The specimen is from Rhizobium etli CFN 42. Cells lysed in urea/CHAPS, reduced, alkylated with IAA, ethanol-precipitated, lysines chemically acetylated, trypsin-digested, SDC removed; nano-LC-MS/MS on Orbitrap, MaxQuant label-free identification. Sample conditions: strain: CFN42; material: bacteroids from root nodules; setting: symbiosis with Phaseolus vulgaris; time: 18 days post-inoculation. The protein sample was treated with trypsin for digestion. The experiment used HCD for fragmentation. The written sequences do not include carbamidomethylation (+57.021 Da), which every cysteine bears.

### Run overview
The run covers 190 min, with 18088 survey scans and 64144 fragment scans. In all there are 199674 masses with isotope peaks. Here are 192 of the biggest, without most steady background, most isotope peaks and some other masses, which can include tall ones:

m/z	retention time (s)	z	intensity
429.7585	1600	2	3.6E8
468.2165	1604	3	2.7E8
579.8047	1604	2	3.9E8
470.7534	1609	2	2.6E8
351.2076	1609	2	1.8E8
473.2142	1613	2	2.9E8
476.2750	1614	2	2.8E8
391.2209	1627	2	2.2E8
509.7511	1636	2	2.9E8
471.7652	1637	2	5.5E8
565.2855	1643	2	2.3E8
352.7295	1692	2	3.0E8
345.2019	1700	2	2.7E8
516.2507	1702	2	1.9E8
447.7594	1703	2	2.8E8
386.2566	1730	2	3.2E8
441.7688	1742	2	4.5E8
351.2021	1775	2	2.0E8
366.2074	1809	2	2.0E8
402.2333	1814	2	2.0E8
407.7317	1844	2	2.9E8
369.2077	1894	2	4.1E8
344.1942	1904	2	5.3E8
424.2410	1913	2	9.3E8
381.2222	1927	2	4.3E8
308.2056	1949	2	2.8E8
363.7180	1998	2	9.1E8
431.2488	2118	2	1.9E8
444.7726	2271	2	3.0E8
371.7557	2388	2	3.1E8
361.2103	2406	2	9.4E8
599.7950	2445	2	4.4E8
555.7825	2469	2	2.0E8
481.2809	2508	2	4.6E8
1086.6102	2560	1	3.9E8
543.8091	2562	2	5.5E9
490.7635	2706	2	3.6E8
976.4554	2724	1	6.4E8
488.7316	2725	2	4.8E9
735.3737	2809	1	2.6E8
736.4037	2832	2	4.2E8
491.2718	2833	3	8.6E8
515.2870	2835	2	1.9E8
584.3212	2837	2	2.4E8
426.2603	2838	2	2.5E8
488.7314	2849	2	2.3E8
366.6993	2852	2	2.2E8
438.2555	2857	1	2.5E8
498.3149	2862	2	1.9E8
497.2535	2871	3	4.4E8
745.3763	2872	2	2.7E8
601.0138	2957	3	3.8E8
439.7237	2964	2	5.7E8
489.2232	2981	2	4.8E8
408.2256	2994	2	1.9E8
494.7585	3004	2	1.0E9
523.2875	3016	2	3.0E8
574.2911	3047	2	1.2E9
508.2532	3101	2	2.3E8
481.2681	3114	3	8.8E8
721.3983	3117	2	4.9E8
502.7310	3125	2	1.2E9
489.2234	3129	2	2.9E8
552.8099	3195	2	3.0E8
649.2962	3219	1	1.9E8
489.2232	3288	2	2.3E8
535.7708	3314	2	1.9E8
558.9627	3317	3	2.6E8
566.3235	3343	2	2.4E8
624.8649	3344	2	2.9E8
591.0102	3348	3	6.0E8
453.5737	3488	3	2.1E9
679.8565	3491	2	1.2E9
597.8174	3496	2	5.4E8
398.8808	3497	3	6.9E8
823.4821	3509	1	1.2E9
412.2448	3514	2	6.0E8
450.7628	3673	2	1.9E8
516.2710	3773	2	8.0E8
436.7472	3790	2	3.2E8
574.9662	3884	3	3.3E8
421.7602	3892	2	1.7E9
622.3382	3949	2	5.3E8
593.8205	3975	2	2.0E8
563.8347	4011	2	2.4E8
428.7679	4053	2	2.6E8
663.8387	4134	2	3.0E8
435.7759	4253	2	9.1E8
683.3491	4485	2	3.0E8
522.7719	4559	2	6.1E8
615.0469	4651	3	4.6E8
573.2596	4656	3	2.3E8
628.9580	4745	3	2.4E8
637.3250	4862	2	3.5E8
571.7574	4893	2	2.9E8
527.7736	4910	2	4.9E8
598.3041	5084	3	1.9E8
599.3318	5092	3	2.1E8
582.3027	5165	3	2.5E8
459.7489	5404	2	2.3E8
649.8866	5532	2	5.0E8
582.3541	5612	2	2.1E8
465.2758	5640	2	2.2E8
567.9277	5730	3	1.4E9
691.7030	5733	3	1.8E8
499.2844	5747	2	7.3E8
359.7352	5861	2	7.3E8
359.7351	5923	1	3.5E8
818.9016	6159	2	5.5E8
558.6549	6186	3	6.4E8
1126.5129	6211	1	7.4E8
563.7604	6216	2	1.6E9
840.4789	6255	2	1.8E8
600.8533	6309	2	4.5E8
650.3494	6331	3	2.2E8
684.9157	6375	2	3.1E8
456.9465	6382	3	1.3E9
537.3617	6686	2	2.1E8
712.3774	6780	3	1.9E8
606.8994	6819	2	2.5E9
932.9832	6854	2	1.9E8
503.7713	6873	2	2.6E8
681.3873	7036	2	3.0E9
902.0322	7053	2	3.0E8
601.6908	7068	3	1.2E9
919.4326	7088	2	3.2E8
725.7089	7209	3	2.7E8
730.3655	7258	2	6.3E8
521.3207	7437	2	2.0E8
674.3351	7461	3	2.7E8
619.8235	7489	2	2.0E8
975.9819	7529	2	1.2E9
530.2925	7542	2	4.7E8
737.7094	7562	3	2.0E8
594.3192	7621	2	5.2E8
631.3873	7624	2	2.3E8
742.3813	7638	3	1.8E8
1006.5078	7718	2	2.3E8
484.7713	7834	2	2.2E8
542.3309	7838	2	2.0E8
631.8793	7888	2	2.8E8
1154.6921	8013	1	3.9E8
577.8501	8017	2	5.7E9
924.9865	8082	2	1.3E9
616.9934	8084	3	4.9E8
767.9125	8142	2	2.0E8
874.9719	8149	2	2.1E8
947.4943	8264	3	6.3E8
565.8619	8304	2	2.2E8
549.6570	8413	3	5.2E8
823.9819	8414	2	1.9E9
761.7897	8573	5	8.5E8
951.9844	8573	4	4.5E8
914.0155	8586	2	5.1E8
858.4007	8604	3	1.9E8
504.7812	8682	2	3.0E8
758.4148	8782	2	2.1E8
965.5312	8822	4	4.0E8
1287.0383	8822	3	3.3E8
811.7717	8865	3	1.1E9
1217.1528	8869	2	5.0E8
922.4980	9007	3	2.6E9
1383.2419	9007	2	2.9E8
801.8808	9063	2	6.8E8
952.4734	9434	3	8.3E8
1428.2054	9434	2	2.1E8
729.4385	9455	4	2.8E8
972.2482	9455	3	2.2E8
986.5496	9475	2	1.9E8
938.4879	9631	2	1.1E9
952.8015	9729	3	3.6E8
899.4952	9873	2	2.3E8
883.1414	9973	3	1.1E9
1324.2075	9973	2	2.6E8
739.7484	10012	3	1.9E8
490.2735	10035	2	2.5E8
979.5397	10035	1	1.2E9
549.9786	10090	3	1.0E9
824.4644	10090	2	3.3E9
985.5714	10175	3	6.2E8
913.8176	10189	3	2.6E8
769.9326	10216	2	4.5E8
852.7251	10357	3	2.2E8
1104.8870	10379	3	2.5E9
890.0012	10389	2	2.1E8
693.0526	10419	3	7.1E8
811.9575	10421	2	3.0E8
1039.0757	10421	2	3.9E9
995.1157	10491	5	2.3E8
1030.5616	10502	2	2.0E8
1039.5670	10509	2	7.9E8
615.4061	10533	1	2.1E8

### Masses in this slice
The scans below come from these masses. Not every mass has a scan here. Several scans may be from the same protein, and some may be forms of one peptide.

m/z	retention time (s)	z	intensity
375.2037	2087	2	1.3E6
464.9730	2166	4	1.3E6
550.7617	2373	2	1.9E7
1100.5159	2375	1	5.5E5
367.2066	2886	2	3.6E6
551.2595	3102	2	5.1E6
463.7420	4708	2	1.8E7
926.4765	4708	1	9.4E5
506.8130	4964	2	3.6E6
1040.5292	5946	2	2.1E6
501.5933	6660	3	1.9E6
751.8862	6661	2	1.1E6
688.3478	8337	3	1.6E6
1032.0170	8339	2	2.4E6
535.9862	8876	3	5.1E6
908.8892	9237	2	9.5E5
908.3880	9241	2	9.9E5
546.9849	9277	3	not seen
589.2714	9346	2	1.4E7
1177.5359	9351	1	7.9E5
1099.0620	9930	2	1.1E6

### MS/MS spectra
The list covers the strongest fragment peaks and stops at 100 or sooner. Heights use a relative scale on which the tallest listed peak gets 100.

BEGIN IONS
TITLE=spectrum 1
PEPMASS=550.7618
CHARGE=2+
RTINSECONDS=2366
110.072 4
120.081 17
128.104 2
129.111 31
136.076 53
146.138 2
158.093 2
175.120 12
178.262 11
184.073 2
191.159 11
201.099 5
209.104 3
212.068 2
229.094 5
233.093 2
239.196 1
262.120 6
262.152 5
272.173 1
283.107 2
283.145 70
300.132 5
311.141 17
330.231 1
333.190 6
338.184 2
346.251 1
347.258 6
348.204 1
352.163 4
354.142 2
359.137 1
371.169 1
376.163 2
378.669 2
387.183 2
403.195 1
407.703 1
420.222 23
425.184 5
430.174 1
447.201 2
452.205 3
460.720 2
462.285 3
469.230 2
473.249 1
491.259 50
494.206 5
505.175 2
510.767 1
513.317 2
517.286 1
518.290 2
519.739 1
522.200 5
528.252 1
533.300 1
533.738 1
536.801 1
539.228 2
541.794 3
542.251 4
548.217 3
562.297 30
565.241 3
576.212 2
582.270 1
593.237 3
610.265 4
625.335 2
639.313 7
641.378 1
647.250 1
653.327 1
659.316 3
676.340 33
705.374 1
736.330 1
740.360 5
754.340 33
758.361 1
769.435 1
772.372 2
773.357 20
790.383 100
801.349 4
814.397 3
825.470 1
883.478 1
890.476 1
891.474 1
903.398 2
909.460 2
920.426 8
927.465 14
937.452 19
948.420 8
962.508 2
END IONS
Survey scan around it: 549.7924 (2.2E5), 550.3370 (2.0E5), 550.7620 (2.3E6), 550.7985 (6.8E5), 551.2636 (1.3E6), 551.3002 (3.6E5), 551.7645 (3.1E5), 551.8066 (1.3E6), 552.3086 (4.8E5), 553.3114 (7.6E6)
Possible sequences:
1) YFNNAASASR 0.99
Protein: Protein HflC (hflC, Q2K6H1)
Peak labels: 175.120 -> y1, 262.152 -> y2, 333.190 -> y3, 420.222 -> y4, 491.259 -> y5, 562.297 -> y6, 676.340 -> y7, 790.383 -> y8, 937.452 -> y9, 469.230 -> y9 2+, 311.141 -> b2, 425.184 -> b3, 539.228 -> b4, 610.265 -> b5, 158.093 -> y1-NH3, 403.195 -> y4-NH3, 473.249 -> y5-H2O, 659.316 -> y7-NH3, 772.372 -> y8-H2O, 773.357 -> y8-NH3, 387.183 -> y8-NH3 2+, 920.426 -> y9-NH3, 460.720 -> y9-NH3 2+, 522.200 -> b4-NH3, 593.237 -> b5-NH3, 283.145 -> a2, 582.270 -> a5, 542.251 -> prec-NH3 2+, 201.099 -> NN-CO internal, 229.094 -> NN internal, 262.120 -> FN internal, 300.132 -> NNA internal, 371.169 -> NNAA internal, 376.163 -> FNN internal, 447.201 -> FNNA internal, 120.081 -> imm(F), 136.076 -> imm(Y)

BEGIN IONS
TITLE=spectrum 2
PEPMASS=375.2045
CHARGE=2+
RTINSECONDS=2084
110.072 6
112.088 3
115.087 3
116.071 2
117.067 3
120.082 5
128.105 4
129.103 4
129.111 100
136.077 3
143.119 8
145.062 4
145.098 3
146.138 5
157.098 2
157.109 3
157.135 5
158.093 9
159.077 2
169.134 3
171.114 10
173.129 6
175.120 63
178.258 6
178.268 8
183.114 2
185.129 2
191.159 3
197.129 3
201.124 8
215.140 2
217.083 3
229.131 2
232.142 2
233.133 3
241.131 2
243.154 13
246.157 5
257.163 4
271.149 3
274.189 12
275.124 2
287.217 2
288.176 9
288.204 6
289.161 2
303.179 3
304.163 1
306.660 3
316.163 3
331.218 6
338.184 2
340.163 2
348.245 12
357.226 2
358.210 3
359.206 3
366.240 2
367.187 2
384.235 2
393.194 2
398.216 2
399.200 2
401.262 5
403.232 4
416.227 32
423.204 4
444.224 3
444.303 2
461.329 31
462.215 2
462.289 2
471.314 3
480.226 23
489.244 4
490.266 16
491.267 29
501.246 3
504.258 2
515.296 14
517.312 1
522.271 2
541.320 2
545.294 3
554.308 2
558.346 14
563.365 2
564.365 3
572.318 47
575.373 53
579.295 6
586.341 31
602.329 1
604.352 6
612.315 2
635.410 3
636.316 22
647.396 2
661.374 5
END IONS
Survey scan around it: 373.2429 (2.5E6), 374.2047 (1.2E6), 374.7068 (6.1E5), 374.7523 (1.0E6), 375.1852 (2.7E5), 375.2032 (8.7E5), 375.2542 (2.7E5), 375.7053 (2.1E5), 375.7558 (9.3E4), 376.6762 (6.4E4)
Possible sequences:
1) LGVGTM[Oxidation]R 0.80
Protein: Hypothetical conserved protein (RHE_CH02197, Q2K858), if the peptide is right
Peak labels: 175.120 -> y1, 423.204 -> y3, 480.226 -> y4, 579.295 -> y5, 636.316 -> y6, 171.114 -> b2, 157.109 -> y1-H2O, 158.093 -> y1-NH3, 359.206 -> y3-CH4SO, 416.227 -> y4-CH4SO, 462.215 -> y4-H2O, 515.296 -> y5-CH4SO, 572.318 -> y6-CH4SO, 143.119 -> a2, 112.088 -> imm(R-NH3)

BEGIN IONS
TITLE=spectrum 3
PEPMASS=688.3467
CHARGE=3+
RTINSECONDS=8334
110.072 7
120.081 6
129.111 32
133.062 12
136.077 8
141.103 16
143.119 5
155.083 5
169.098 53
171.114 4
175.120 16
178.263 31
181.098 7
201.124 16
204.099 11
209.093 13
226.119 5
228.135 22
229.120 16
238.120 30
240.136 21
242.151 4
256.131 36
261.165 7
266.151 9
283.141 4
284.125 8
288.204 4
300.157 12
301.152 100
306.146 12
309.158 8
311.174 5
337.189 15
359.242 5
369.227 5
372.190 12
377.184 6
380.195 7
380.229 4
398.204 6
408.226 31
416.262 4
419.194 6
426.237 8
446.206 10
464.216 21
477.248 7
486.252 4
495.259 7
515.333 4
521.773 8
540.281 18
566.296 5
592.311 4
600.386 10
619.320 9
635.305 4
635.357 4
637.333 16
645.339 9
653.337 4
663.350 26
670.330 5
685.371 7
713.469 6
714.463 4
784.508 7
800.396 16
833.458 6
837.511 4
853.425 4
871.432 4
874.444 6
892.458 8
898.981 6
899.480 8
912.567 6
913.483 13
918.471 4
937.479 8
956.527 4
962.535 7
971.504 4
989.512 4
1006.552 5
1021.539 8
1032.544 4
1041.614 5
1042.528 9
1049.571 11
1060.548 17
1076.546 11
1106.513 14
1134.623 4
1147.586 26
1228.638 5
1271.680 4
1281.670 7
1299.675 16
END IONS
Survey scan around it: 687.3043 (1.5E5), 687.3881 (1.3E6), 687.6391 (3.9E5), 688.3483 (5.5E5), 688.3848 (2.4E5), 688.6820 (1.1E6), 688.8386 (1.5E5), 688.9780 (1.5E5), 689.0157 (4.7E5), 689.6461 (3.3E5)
Possible sequences:
1) [Gln->pyro-Glu]-QPPASPPAAAPGTPGATAPAAPAN 0.99
Protein: Protein HflC (hflC, Q2K6H1)
Peak labels: 133.062 -> y1, 204.099 -> y2, 301.152 -> y3, 372.190 -> y4, 540.281 -> y6, 937.479 -> y11, 209.093 -> b2, 306.146 -> b3, 377.184 -> b4, 464.216 -> b5, 800.396 -> b9, 871.432 -> b10, 283.141 -> y3-H2O, 284.125 -> y3-NH3, 446.206 -> b5-H2O, 853.425 -> b10-H2O, 181.098 -> a2, 226.119 -> APG internal, 238.120 -> PAS-H2O internal, 240.136 -> PAA internal, 256.131 -> PAS internal, 266.151 -> PPA internal, 311.174 -> PAAA internal, 337.189 -> PPAA internal, 398.204 -> PGATA internal, 408.226 -> PPAAA internal, 495.259 -> PGATAP internal

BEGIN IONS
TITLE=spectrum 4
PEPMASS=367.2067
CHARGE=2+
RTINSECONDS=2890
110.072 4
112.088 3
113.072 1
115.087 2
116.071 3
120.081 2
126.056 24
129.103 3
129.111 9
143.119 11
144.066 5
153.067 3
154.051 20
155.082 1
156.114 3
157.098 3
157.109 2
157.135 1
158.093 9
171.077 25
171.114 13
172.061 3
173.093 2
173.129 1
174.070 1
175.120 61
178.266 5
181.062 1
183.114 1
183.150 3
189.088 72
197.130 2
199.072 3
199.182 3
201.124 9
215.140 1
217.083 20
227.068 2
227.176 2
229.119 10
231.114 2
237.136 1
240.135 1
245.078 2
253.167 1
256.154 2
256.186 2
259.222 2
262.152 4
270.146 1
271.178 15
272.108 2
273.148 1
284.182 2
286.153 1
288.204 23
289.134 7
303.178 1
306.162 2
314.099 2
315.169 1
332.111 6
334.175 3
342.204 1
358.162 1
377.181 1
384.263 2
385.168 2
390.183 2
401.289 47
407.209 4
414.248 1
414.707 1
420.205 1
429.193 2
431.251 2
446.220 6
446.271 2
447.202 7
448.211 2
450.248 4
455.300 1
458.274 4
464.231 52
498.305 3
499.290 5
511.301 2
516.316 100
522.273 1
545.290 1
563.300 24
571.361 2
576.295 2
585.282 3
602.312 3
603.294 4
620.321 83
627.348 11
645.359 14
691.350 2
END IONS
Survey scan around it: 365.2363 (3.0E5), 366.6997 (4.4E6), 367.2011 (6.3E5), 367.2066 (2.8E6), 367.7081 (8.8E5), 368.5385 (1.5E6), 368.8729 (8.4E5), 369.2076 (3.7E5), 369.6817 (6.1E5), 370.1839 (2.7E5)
Possible sequences:
1) LGVGTMR 0.99
Protein: Hypothetical conserved protein (RHE_CH02197, Q2K858)
Peak labels: 175.120 -> y1, 306.162 -> y2, 407.209 -> y3, 464.231 -> y4, 563.300 -> y5, 620.321 -> y6, 171.114 -> b2, 157.109 -> y1-H2O, 158.093 -> y1-NH3, 289.134 -> y2-NH3, 390.183 -> y3-NH3, 446.220 -> y4-H2O, 447.202 -> y4-NH3, 545.290 -> y5-H2O, 273.148 -> y5-H2O 2+, 602.312 -> y6-H2O, 603.294 -> y6-NH3, 143.119 -> a2, 315.169 -> GVGT internal, 112.088 -> imm(R-NH3)

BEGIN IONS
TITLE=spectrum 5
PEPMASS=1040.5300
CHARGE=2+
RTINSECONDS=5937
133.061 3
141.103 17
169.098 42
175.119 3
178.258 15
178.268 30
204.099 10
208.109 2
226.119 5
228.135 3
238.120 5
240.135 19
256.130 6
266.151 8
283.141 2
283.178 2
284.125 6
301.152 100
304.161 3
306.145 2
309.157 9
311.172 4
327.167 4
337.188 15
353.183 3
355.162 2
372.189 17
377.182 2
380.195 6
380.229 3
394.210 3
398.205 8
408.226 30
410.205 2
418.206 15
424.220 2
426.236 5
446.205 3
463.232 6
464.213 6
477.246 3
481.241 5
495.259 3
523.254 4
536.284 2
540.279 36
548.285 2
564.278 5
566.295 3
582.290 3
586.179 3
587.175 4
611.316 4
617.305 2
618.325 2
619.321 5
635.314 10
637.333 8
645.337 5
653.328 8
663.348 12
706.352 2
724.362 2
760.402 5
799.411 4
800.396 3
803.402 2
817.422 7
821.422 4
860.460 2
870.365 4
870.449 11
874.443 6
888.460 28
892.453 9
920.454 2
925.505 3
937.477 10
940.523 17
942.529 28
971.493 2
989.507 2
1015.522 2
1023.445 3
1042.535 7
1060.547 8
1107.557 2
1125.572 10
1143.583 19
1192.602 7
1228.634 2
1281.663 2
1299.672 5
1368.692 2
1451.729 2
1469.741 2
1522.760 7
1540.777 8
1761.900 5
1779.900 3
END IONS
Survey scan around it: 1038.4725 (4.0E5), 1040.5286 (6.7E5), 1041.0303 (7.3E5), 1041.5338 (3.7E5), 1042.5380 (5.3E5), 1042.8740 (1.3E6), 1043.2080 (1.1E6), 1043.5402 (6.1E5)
Against scan 3, the neutral mass is about 17.03 Da heavier. Shared peaks include that scan's y1, y2, y3, y4, y6 and y11. Moved by the same mass: that scan's b2 to 226.119, b4 to 394.210, b5 to 481.241, b9 to 817.422, b10 to 888.460.
Possible sequences:
1) QPPASPPAAAPGTPGATAPAAPAN 0.99
Protein: Protein HflC (hflC, Q2K6H1)
Peak labels: 133.061 -> y1, 204.099 -> y2, 301.152 -> y3, 372.189 -> y4, 540.279 -> y6, 611.316 -> y7, 937.477 -> y11, 1192.602 -> y14, 226.119 -> b2, 394.210 -> b4, 481.241 -> b5, 817.422 -> b9, 888.460 -> b10, 1042.535 -> b12, 1143.583 -> b13, 1368.692 -> b16, 1469.741 -> b17, 1540.777 -> b18, 1779.900 -> b21, 283.141 -> y3-H2O, 284.125 -> y3-NH3, 355.162 -> y4-NH3, 523.254 -> y6-NH3, 920.454 -> y11-NH3, 208.109 -> b2-H2O, 306.145 -> b3-NH3, 377.182 -> b4-NH3, 463.232 -> b5-H2O, 464.213 -> b5-NH3, 799.411 -> b9-H2O, 800.396 -> b9-NH3, 870.449 -> b10-H2O, 1125.572 -> b13-H2O, 1451.729 -> b17-H2O, 1522.760 -> b18-H2O, 1761.900 -> b21-H2O, 860.460 -> a10, 141.103 -> PA-CO internal, 169.098 -> PA internal, 238.120 -> PAS-H2O internal, 240.135 -> PAA internal, 256.130 -> PAS internal, 266.151 -> PPA internal, 311.172 -> PAAA internal, 327.167 -> APGT internal, 337.188 -> PPAA internal, 353.183 -> PPAS internal, 398.205 -> PGATA internal, 408.226 -> PPAAA internal, 410.205 -> PGTPG internal, 495.259 -> PGATAP internal

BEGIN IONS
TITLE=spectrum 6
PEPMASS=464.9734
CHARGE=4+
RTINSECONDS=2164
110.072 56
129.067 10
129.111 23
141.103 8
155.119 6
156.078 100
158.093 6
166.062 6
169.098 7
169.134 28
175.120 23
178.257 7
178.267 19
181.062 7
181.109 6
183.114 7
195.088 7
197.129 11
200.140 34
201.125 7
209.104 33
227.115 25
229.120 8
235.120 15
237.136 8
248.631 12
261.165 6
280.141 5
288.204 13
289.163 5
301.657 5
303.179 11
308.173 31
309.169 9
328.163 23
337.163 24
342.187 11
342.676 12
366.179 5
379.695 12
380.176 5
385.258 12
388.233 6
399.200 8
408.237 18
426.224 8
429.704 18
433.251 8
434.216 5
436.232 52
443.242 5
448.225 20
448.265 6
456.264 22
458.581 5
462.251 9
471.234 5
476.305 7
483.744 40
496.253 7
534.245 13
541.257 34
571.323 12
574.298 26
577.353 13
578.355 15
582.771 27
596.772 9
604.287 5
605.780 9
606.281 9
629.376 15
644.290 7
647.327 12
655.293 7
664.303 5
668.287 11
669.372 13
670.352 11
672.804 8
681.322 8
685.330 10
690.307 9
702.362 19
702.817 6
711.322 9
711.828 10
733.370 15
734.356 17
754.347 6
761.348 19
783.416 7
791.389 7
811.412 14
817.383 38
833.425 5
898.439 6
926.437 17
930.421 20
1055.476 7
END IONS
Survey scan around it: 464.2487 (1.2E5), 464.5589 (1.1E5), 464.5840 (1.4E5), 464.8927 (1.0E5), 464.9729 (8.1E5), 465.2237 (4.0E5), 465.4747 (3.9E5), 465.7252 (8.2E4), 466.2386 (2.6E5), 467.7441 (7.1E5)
Possible sequences: unidentified

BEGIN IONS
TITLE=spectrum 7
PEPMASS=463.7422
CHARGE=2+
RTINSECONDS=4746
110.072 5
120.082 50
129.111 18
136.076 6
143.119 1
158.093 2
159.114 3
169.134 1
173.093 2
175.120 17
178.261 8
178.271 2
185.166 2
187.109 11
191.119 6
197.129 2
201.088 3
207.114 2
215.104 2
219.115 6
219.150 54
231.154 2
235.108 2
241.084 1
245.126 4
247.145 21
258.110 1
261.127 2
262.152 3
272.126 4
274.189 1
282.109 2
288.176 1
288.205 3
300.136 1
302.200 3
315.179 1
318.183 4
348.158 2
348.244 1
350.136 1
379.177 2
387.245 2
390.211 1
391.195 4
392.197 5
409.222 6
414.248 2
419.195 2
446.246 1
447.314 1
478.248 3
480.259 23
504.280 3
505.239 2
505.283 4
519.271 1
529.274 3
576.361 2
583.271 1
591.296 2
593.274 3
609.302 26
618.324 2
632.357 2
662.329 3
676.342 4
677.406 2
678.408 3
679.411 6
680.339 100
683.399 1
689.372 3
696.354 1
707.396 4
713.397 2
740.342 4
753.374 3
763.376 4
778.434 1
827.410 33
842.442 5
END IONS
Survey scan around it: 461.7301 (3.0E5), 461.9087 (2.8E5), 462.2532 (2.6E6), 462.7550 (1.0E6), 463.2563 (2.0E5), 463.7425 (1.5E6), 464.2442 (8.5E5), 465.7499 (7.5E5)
Possible sequences:
1) VFAEAFSR 0.99
Protein: Protein HflC (hflC, Q2K6H1)
Peak labels: 175.120 -> y1, 262.152 -> y2, 409.222 -> y3, 480.259 -> y4, 609.302 -> y5, 680.339 -> y6, 827.410 -> y7, 247.145 -> b2, 318.183 -> b3, 158.093 -> y1-NH3, 245.126 -> y2-NH3, 392.197 -> y3-NH3, 591.296 -> y5-H2O, 662.329 -> y6-H2O, 219.150 -> a2, 173.093 -> AE-CO internal, 191.119 -> FA-CO internal, 201.088 -> AE internal, 207.114 -> FS-CO internal, 219.115 -> FA internal, 235.108 -> FS internal, 272.126 -> AEA internal, 348.158 -> FAE internal, 419.195 -> FAEA internal, 120.082 -> imm(F)

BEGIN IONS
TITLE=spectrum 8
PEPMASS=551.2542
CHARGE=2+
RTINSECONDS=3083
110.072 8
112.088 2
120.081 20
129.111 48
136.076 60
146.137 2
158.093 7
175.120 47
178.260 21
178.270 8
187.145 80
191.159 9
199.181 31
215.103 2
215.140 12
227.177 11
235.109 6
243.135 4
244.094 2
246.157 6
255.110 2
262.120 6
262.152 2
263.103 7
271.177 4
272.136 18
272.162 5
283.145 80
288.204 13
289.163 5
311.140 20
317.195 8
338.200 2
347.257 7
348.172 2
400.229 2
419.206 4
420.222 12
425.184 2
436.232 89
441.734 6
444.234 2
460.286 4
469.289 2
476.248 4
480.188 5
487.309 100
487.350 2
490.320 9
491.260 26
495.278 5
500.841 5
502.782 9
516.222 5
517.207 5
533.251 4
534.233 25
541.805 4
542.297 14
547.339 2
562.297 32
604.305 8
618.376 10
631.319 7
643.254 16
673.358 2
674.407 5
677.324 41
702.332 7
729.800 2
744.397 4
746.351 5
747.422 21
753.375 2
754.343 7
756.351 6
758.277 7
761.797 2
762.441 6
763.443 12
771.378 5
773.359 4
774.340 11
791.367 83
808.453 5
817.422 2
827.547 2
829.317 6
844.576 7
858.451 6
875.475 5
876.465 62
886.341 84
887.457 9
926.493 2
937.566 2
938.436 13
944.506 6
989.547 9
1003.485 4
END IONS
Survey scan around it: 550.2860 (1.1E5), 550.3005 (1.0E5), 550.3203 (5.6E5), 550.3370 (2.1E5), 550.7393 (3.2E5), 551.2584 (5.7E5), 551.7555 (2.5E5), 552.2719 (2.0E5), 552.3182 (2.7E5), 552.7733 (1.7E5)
Against scan 1, the neutral mass is about 0.98 Da heavier. The peaks in common include that scan's b2, b3, y1, y2, y4, y5 and y6. Moved by the same mass: scan 1's y7 to 677.324, y8 to 791.367, y9 to 938.436.
Possible sequences:
1) YFNN[Deamidated]AASASR 0.99
Protein: Protein HflC (hflC, Q2K6H1)
Peak labels: 175.120 -> y1, 262.152 -> y2, 420.222 -> y4, 491.260 -> y5, 562.297 -> y6, 677.324 -> y7, 791.367 -> y8, 938.436 -> y9, 311.140 -> b2, 425.184 -> b3, 158.093 -> y1-NH3, 773.359 -> y8-H2O, 774.340 -> y8-NH3, 283.145 -> a2, 112.088 -> imm(R-NH3), 120.081 -> imm(F), 136.076 -> imm(Y)

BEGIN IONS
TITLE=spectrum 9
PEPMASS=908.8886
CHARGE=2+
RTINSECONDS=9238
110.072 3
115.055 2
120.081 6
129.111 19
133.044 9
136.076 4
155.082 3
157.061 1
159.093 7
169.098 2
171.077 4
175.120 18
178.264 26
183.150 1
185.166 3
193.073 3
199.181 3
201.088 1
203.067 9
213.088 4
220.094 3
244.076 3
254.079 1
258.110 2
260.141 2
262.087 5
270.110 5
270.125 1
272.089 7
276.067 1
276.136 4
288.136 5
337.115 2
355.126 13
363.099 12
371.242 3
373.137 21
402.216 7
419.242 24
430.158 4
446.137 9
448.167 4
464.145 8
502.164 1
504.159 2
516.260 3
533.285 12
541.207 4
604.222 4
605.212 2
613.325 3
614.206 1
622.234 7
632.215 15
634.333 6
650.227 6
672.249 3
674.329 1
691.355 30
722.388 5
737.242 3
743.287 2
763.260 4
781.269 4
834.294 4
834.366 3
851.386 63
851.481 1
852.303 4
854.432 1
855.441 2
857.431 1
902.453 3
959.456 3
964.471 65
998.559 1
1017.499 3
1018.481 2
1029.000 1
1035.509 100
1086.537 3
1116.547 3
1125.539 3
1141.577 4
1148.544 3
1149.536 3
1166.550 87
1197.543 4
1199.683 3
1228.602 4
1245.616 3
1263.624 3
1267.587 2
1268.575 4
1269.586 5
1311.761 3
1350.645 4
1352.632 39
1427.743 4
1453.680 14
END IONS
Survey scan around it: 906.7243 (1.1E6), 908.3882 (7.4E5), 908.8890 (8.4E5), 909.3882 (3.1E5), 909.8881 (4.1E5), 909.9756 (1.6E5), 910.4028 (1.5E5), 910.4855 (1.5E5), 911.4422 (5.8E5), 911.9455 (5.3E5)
Possible sequences:
1) SDCTWMALCGTNPFR at M+1 0.99
Protein: Hypothetical conserved protein (RHE_CH02197, Q2K858)
Peak labels: 175.120 -> y1, 419.242 -> y3, 533.285 -> y4, 634.333 -> y5, 691.355 -> y6, 851.386 -> y7, 964.471 -> y8, 1035.509 -> y9, 1166.550 -> y10, 1352.632 -> y11, 1453.680 -> y12, 203.067 -> b2, 363.099 -> b3, 464.145 -> b4, 650.227 -> b5, 781.269 -> b6, 852.303 -> b7, 402.216 -> y3-NH3, 516.260 -> y4-NH3, 674.329 -> y6-NH3, 834.366 -> y7-NH3, 1017.499 -> y9-H2O, 1018.481 -> y9-NH3, 1148.544 -> y10-H2O, 446.137 -> b4-H2O, 632.215 -> b5-H2O, 763.260 -> b6-H2O, 834.294 -> b7-H2O, 622.234 -> a5, 244.076 -> CT-H2O internal, 260.141 -> TW-CO internal, 262.087 -> CT internal, 270.125 -> TW-H2O internal, 276.067 -> DC internal, 288.136 -> TW internal, 430.158 -> CTW-H2O internal, 448.167 -> CTW internal, 120.081 -> imm(F), 133.044 -> imm(C(cam)), 159.093 -> imm(W)

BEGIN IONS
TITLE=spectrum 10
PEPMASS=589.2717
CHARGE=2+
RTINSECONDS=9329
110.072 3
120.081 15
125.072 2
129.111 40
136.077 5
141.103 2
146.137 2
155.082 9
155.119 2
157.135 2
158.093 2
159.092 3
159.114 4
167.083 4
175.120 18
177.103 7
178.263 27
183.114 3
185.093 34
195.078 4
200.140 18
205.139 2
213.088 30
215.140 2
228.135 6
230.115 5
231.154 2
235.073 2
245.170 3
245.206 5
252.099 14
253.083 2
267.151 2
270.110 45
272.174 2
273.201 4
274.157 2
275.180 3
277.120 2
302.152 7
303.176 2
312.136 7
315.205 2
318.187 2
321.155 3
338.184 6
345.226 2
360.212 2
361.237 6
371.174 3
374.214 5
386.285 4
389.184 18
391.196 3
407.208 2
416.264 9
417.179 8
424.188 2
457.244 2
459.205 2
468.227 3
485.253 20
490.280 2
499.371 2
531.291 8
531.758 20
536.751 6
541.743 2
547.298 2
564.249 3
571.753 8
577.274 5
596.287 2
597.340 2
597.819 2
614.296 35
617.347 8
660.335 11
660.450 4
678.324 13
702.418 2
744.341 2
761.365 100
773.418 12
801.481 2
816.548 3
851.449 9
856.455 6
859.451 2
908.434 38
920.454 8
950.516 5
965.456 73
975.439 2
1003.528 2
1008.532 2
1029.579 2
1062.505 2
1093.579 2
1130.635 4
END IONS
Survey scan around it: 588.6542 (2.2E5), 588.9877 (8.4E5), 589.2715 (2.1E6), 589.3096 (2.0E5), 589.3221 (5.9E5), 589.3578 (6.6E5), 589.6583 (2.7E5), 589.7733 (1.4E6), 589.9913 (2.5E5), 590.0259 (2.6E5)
Possible sequences:
1) DPGFFEFYR 0.99
Protein: Protein HflC (hflC, Q2K6H1)
Peak labels: 175.120 -> y1, 338.184 -> y2, 485.253 -> y3, 614.296 -> y4, 761.365 -> y5, 908.434 -> y6, 965.456 -> y7, 1062.505 -> y8, 531.758 -> y8 2+, 213.088 -> b2, 270.110 -> b3, 417.179 -> b4, 564.249 -> b5, 158.093 -> y1-NH3, 321.155 -> y2-NH3, 468.227 -> y3-NH3, 596.287 -> y4-H2O, 744.341 -> y5-NH3, 195.078 -> b2-H2O, 252.099 -> b3-H2O, 185.093 -> a2, 389.184 -> a4, 155.082 -> PG internal, 277.120 -> FE internal, 302.152 -> PGF internal, 424.188 -> FFE internal, 120.081 -> imm(F), 136.077 -> imm(Y)

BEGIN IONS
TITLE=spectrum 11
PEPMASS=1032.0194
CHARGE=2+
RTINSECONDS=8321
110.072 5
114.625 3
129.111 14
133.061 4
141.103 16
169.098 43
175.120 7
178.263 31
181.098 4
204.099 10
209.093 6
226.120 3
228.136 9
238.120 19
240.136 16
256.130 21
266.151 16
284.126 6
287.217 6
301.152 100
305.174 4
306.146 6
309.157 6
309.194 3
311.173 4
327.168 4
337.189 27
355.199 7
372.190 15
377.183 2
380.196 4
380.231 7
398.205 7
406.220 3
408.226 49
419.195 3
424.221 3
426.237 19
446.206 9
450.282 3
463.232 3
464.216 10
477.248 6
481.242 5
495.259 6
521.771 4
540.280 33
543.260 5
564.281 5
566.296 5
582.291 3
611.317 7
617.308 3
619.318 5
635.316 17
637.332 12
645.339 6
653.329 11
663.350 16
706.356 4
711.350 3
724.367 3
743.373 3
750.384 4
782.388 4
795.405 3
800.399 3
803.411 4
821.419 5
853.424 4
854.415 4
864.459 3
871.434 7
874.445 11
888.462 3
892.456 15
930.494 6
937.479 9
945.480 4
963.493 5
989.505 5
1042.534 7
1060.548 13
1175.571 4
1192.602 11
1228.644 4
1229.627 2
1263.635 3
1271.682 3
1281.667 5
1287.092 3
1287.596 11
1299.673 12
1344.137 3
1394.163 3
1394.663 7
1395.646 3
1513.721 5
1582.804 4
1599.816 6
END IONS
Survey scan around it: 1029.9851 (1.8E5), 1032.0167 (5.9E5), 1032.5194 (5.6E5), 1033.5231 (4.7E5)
The same neutral mass as scan 3, in a different charge state and at about the same time. Shared peaks include scan 3's b9, b10, y1, y2, y3, y4, y6 and y11.
Possible sequences:
1) [Gln->pyro-Glu]-QPPASPPAAAPGTPGATAPAAPAN 0.99
Protein: Protein HflC (hflC, Q2K6H1)
Peak labels: 133.061 -> y1, 204.099 -> y2, 301.152 -> y3, 372.190 -> y4, 540.280 -> y6, 611.317 -> y7, 937.479 -> y11, 1192.602 -> y14, 1263.635 -> y15, 1599.816 -> y19, 209.093 -> b2, 306.146 -> b3, 377.183 -> b4, 464.216 -> b5, 800.399 -> b9, 871.434 -> b10, 284.126 -> y3-NH3, 1175.571 -> y14-NH3, 1582.804 -> y19-NH3, 446.206 -> b5-H2O, 543.260 -> b6-H2O, 711.350 -> b8-H2O, 782.388 -> b9-H2O, 853.424 -> b10-H2O, 854.415 -> b10-NH3, 181.098 -> a2, 226.120 -> APG internal, 238.120 -> PAS-H2O internal, 240.136 -> PAA internal, 256.130 -> PAS internal, 266.151 -> PPA internal, 311.173 -> PAAA internal, 327.168 -> APGT internal, 337.189 -> PPAA internal, 398.205 -> PGATA internal, 408.226 -> PPAAA internal, 481.242 -> PGTPGA internal, 495.259 -> PGATAP internal

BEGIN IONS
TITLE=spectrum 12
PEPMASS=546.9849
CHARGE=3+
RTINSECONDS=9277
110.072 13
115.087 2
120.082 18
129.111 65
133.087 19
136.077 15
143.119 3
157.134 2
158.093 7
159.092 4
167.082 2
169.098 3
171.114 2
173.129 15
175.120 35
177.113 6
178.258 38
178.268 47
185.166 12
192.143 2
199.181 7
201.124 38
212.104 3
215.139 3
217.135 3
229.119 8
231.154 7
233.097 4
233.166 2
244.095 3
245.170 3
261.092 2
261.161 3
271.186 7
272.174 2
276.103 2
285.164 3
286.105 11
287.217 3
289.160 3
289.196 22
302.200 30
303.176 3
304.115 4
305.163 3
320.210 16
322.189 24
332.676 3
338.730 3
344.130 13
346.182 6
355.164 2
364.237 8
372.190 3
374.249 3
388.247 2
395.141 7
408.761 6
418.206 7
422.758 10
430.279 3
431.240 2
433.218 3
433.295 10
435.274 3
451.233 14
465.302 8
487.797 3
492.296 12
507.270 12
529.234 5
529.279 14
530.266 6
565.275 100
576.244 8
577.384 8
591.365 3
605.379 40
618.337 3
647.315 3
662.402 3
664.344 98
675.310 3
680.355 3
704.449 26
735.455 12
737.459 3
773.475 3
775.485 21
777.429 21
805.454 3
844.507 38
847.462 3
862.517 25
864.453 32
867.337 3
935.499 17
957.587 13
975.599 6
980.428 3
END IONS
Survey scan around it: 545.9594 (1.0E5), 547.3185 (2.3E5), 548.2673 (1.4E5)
Possible sequences:
1) LLHAGIVASLVNEFR 0.99
Protein: Uncharacterized protein (RHE_PF00109, Q2JZI4)
Peak labels: 175.120 -> y1, 322.189 -> y2, 451.233 -> y3, 565.275 -> y4, 664.344 -> y5, 332.676 -> y5 2+, 777.429 -> y6, 864.453 -> y7, 935.499 -> y8, 364.237 -> b3, 435.274 -> b4, 492.296 -> b5, 605.379 -> b6, 704.449 -> b7, 775.485 -> b8, 388.247 -> b8 2+, 862.517 -> b9, 975.599 -> b10, 158.093 -> y1-NH3, 305.163 -> y2-NH3, 433.218 -> y3-H2O, 647.315 -> y5-NH3, 844.507 -> b9-H2O, 422.758 -> b9-H2O 2+, 957.587 -> b10-H2O, 199.181 -> a2, 577.384 -> a6, 143.119 -> GI-CO internal, 171.114 -> GI internal, 173.129 -> SL-CO internal, 201.124 -> SL internal, 244.095 -> NE internal, 110.072 -> imm(H), 120.082 -> imm(F)

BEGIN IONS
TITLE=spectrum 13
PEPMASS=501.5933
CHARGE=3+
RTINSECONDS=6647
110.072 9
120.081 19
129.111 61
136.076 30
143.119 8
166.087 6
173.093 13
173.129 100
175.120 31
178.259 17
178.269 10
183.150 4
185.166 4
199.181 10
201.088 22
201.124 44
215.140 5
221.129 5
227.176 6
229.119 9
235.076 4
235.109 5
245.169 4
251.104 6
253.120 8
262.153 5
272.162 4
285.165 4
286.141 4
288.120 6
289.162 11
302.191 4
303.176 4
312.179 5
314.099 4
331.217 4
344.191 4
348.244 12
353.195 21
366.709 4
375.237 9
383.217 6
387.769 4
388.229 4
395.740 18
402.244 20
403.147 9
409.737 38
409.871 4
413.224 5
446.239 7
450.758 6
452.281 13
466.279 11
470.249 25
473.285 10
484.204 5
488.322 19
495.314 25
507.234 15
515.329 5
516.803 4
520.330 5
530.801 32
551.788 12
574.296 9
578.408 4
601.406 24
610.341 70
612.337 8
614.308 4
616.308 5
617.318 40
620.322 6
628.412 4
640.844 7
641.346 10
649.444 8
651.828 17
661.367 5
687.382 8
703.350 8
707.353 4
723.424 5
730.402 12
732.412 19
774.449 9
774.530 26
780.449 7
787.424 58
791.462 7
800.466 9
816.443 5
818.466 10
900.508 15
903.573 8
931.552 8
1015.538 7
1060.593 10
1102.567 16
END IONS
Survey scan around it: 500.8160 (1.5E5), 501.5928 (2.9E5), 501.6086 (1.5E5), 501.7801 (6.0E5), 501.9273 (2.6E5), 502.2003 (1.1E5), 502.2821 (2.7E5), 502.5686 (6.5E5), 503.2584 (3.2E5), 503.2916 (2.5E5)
Possible sequences:
1) SLAESDLGLFSAHR 0.99
Protein: Uncharacterized protein (RHE_PF00109, Q2JZI4)
Peak labels: 175.120 -> y1, 312.179 -> y2, 383.217 -> y3, 470.249 -> y4, 617.318 -> y5, 730.402 -> y6, 787.424 -> y7, 900.508 -> y8, 450.758 -> y8 2+, 1015.538 -> y9, 1102.567 -> y10, 551.788 -> y10 2+, 616.308 -> y11 2+, 651.828 -> y12 2+, 201.124 -> b2, 272.162 -> b3, 173.129 -> a2, 286.141 -> DLG internal, 288.120 -> AES internal, 403.147 -> AESD internal, 110.072 -> imm(H), 120.081 -> imm(F)

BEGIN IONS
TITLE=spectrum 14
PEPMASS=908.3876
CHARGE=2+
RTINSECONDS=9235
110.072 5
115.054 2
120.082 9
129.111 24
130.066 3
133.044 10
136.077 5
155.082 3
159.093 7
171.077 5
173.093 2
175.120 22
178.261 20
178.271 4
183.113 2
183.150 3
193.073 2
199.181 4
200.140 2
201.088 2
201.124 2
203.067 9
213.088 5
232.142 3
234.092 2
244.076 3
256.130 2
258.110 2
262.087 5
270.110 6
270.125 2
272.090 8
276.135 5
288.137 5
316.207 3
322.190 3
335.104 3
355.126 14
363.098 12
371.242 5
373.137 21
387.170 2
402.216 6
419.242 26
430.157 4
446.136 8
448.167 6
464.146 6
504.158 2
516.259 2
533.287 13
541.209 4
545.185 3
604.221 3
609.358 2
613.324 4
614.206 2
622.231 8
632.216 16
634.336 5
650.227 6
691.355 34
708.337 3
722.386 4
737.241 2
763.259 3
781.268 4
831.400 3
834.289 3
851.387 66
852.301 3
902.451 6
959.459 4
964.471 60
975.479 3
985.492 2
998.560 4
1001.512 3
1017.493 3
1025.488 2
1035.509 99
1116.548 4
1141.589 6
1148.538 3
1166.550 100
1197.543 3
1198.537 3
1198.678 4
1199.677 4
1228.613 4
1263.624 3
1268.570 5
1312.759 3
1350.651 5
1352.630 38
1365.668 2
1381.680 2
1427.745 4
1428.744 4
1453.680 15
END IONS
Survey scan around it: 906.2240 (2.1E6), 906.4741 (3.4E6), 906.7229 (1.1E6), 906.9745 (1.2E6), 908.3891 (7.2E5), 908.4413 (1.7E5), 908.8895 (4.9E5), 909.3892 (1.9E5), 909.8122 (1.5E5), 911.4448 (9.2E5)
Possible sequences:
1) SDCTWMALCGTNPFR 0.99
Protein: Hypothetical conserved protein (RHE_CH02197, Q2K858)
Peak labels: 175.120 -> y1, 322.190 -> y2, 419.242 -> y3, 533.287 -> y4, 634.336 -> y5, 691.355 -> y6, 851.387 -> y7, 964.471 -> y8, 1035.509 -> y9, 1166.550 -> y10, 1352.630 -> y11, 1453.680 -> y12, 203.067 -> b2, 363.098 -> b3, 464.146 -> b4, 650.227 -> b5, 781.268 -> b6, 852.301 -> b7, 402.216 -> y3-NH3, 516.259 -> y4-NH3, 1017.493 -> y9-H2O, 1148.538 -> y10-H2O, 446.136 -> b4-H2O, 632.216 -> b5-H2O, 763.259 -> b6-H2O, 834.289 -> b7-H2O, 335.104 -> a3, 622.231 -> a5, 234.092 -> CT-CO internal, 244.076 -> CT-H2O internal, 262.087 -> CT internal, 270.125 -> TW-H2O internal, 288.137 -> TW internal, 430.157 -> CTW-H2O internal, 448.167 -> CTW internal, 120.082 -> imm(F), 133.044 -> imm(C(cam)), 159.093 -> imm(W)

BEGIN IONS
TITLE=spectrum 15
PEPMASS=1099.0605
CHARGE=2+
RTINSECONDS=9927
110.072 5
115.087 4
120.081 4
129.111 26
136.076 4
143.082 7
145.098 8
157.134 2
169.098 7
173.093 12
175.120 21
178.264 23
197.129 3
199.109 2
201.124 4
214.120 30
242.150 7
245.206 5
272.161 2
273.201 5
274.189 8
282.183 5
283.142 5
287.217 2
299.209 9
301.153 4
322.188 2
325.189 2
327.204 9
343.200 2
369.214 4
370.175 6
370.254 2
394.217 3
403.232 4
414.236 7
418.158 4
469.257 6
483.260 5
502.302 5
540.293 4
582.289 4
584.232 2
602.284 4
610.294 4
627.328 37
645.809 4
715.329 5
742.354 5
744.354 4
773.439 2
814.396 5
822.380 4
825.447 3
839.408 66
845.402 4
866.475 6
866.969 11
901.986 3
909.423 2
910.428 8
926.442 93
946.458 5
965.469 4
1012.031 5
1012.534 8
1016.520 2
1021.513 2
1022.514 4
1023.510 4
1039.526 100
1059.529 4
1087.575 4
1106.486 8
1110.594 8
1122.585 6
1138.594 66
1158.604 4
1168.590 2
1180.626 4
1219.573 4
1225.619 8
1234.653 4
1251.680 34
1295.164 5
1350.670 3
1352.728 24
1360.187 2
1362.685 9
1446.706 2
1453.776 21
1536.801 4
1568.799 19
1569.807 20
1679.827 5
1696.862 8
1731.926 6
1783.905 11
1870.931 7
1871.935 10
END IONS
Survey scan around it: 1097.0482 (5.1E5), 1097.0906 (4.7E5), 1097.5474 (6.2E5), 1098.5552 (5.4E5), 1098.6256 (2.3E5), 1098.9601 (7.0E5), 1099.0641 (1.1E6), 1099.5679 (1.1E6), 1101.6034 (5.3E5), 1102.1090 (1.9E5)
Possible sequences:
1) AAALSSQDTTLVLSPDSAFFR 0.99
Protein: Protein HflC (hflC, Q2K6H1)
Peak labels: 175.120 -> y1, 322.188 -> y2, 469.257 -> y3, 540.293 -> y4, 627.328 -> y5, 742.354 -> y6, 839.408 -> y7, 926.442 -> y8, 1039.526 -> y9, 1138.594 -> y10, 1251.680 -> y11, 1352.728 -> y12, 1453.776 -> y13, 1568.799 -> y14, 1696.862 -> y15, 1783.905 -> y16, 1870.931 -> y17, 143.082 -> b2, 214.120 -> b3, 327.204 -> b4, 414.236 -> b5, 744.354 -> b8, 845.402 -> b9, 946.458 -> b10, 1059.529 -> b11, 1158.604 -> b12, 822.380 -> y7-NH3, 909.423 -> y8-NH3, 1021.513 -> y9-H2O, 1234.653 -> y11-NH3, 1679.827 -> y15-NH3, 483.260 -> b6-H2O, 115.087 -> a2, 299.209 -> a4, 201.124 -> LS internal, 272.161 -> ALS internal, 343.200 -> AALS internal, 418.158 -> SSQD internal, 120.081 -> imm(F), 1569.807 -> y14 M+1, 1871.935 -> y17 M+1

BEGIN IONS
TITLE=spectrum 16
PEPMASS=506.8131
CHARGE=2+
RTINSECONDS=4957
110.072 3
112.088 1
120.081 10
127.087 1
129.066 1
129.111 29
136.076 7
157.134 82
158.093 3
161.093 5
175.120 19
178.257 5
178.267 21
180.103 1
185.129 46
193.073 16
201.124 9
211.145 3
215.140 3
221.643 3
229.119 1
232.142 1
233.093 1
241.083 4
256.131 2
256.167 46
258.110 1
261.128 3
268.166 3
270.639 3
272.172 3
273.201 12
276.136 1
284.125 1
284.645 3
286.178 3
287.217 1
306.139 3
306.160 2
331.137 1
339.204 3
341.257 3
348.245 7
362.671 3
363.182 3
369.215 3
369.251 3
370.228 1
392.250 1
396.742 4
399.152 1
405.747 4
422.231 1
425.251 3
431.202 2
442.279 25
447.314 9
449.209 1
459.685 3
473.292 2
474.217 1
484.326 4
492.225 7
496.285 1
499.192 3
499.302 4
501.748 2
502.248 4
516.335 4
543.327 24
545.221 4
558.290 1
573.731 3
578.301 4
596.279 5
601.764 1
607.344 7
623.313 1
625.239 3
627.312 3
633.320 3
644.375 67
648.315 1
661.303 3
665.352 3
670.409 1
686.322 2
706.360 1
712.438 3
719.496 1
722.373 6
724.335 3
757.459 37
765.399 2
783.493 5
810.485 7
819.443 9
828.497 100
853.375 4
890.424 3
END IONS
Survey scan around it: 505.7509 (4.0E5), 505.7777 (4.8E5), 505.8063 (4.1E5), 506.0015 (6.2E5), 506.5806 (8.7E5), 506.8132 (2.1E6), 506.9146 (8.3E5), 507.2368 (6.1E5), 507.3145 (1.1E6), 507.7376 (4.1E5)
Possible sequences:
1) AIALTTPVAR 0.99
Protein: Uncharacterized protein (RHE_PF00109, Q2JZI4)
Peak labels: 175.120 -> y1, 442.279 -> y4, 543.327 -> y5, 644.375 -> y6, 757.459 -> y7, 828.497 -> y8, 185.129 -> b2, 256.167 -> b3, 369.251 -> b4, 158.093 -> y1-NH3, 425.251 -> y4-NH3, 370.228 -> y7-H2O 2+, 810.485 -> y8-H2O, 405.747 -> y8-H2O 2+, 157.134 -> a2, 341.257 -> a4, 215.140 -> LT internal, 268.166 -> PVA internal, 286.178 -> ALT internal, 369.215 -> TPVA internal, 112.088 -> imm(R-NH3)

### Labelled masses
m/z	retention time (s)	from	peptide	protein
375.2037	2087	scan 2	LGVGTM[Oxidation]R (uncertain)	Hypothetical conserved protein (Q2K858), if the peptide is right
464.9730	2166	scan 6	unlabelled	-
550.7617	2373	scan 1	YFNNAASASR	hflC
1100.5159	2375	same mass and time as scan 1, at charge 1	YFNNAASASR	hflC
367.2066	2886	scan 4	LGVGTMR	Hypothetical conserved protein (Q2K858)
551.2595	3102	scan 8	YFNN[Deamidated]AASASR	hflC
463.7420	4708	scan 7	VFAEAFSR	hflC
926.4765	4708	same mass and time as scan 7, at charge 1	VFAEAFSR	hflC
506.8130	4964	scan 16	AIALTTPVAR	Uncharacterized protein (Q2JZI4)
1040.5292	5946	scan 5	QPPASPPAAAPGTPGATAPAAPAN	hflC
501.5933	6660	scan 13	SLAESDLGLFSAHR	Uncharacterized protein (Q2JZI4)
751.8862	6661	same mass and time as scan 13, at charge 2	SLAESDLGLFSAHR	Uncharacterized protein (Q2JZI4)
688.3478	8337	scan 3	[Gln->pyro-Glu]-QPPASPPAAAPGTPGATAPAAPAN	hflC
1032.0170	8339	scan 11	[Gln->pyro-Glu]-QPPASPPAAAPGTPGATAPAAPAN	hflC
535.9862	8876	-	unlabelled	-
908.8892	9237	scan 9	SDCTWMALCGTNPFR at M+1	Hypothetical conserved protein (Q2K858)
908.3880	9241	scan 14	SDCTWMALCGTNPFR	Hypothetical conserved protein (Q2K858)
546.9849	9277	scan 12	LLHAGIVASLVNEFR	Uncharacterized protein (Q2JZI4)
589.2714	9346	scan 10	DPGFFEFYR	hflC
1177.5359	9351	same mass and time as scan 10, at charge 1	DPGFFEFYR	hflC
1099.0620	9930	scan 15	AAALSSQDTTLVLSPDSAFFR	hflC

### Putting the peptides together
- Scans 1, 3, 5, 7, 8, 10, 11 and 15: 5 peptides of Protein HflC (hflC, Q2K6H1). These scans cover residues 243-259 and 265-319 of its 319 residues.
- Scans 4, 9 and 14: 2 peptides of Hypothetical conserved protein (RHE_CH02197, Q2K858). These scans cover residues 79-93 and 156-162 of its 175 residues. Scan 2 may belong here too.
- Scans 12, 13 and 16: 3 peptides of Uncharacterized protein (RHE_PF00109, Q2JZI4). These scans cover residues 12-25, 34-43 and 129-143 of its 193 residues.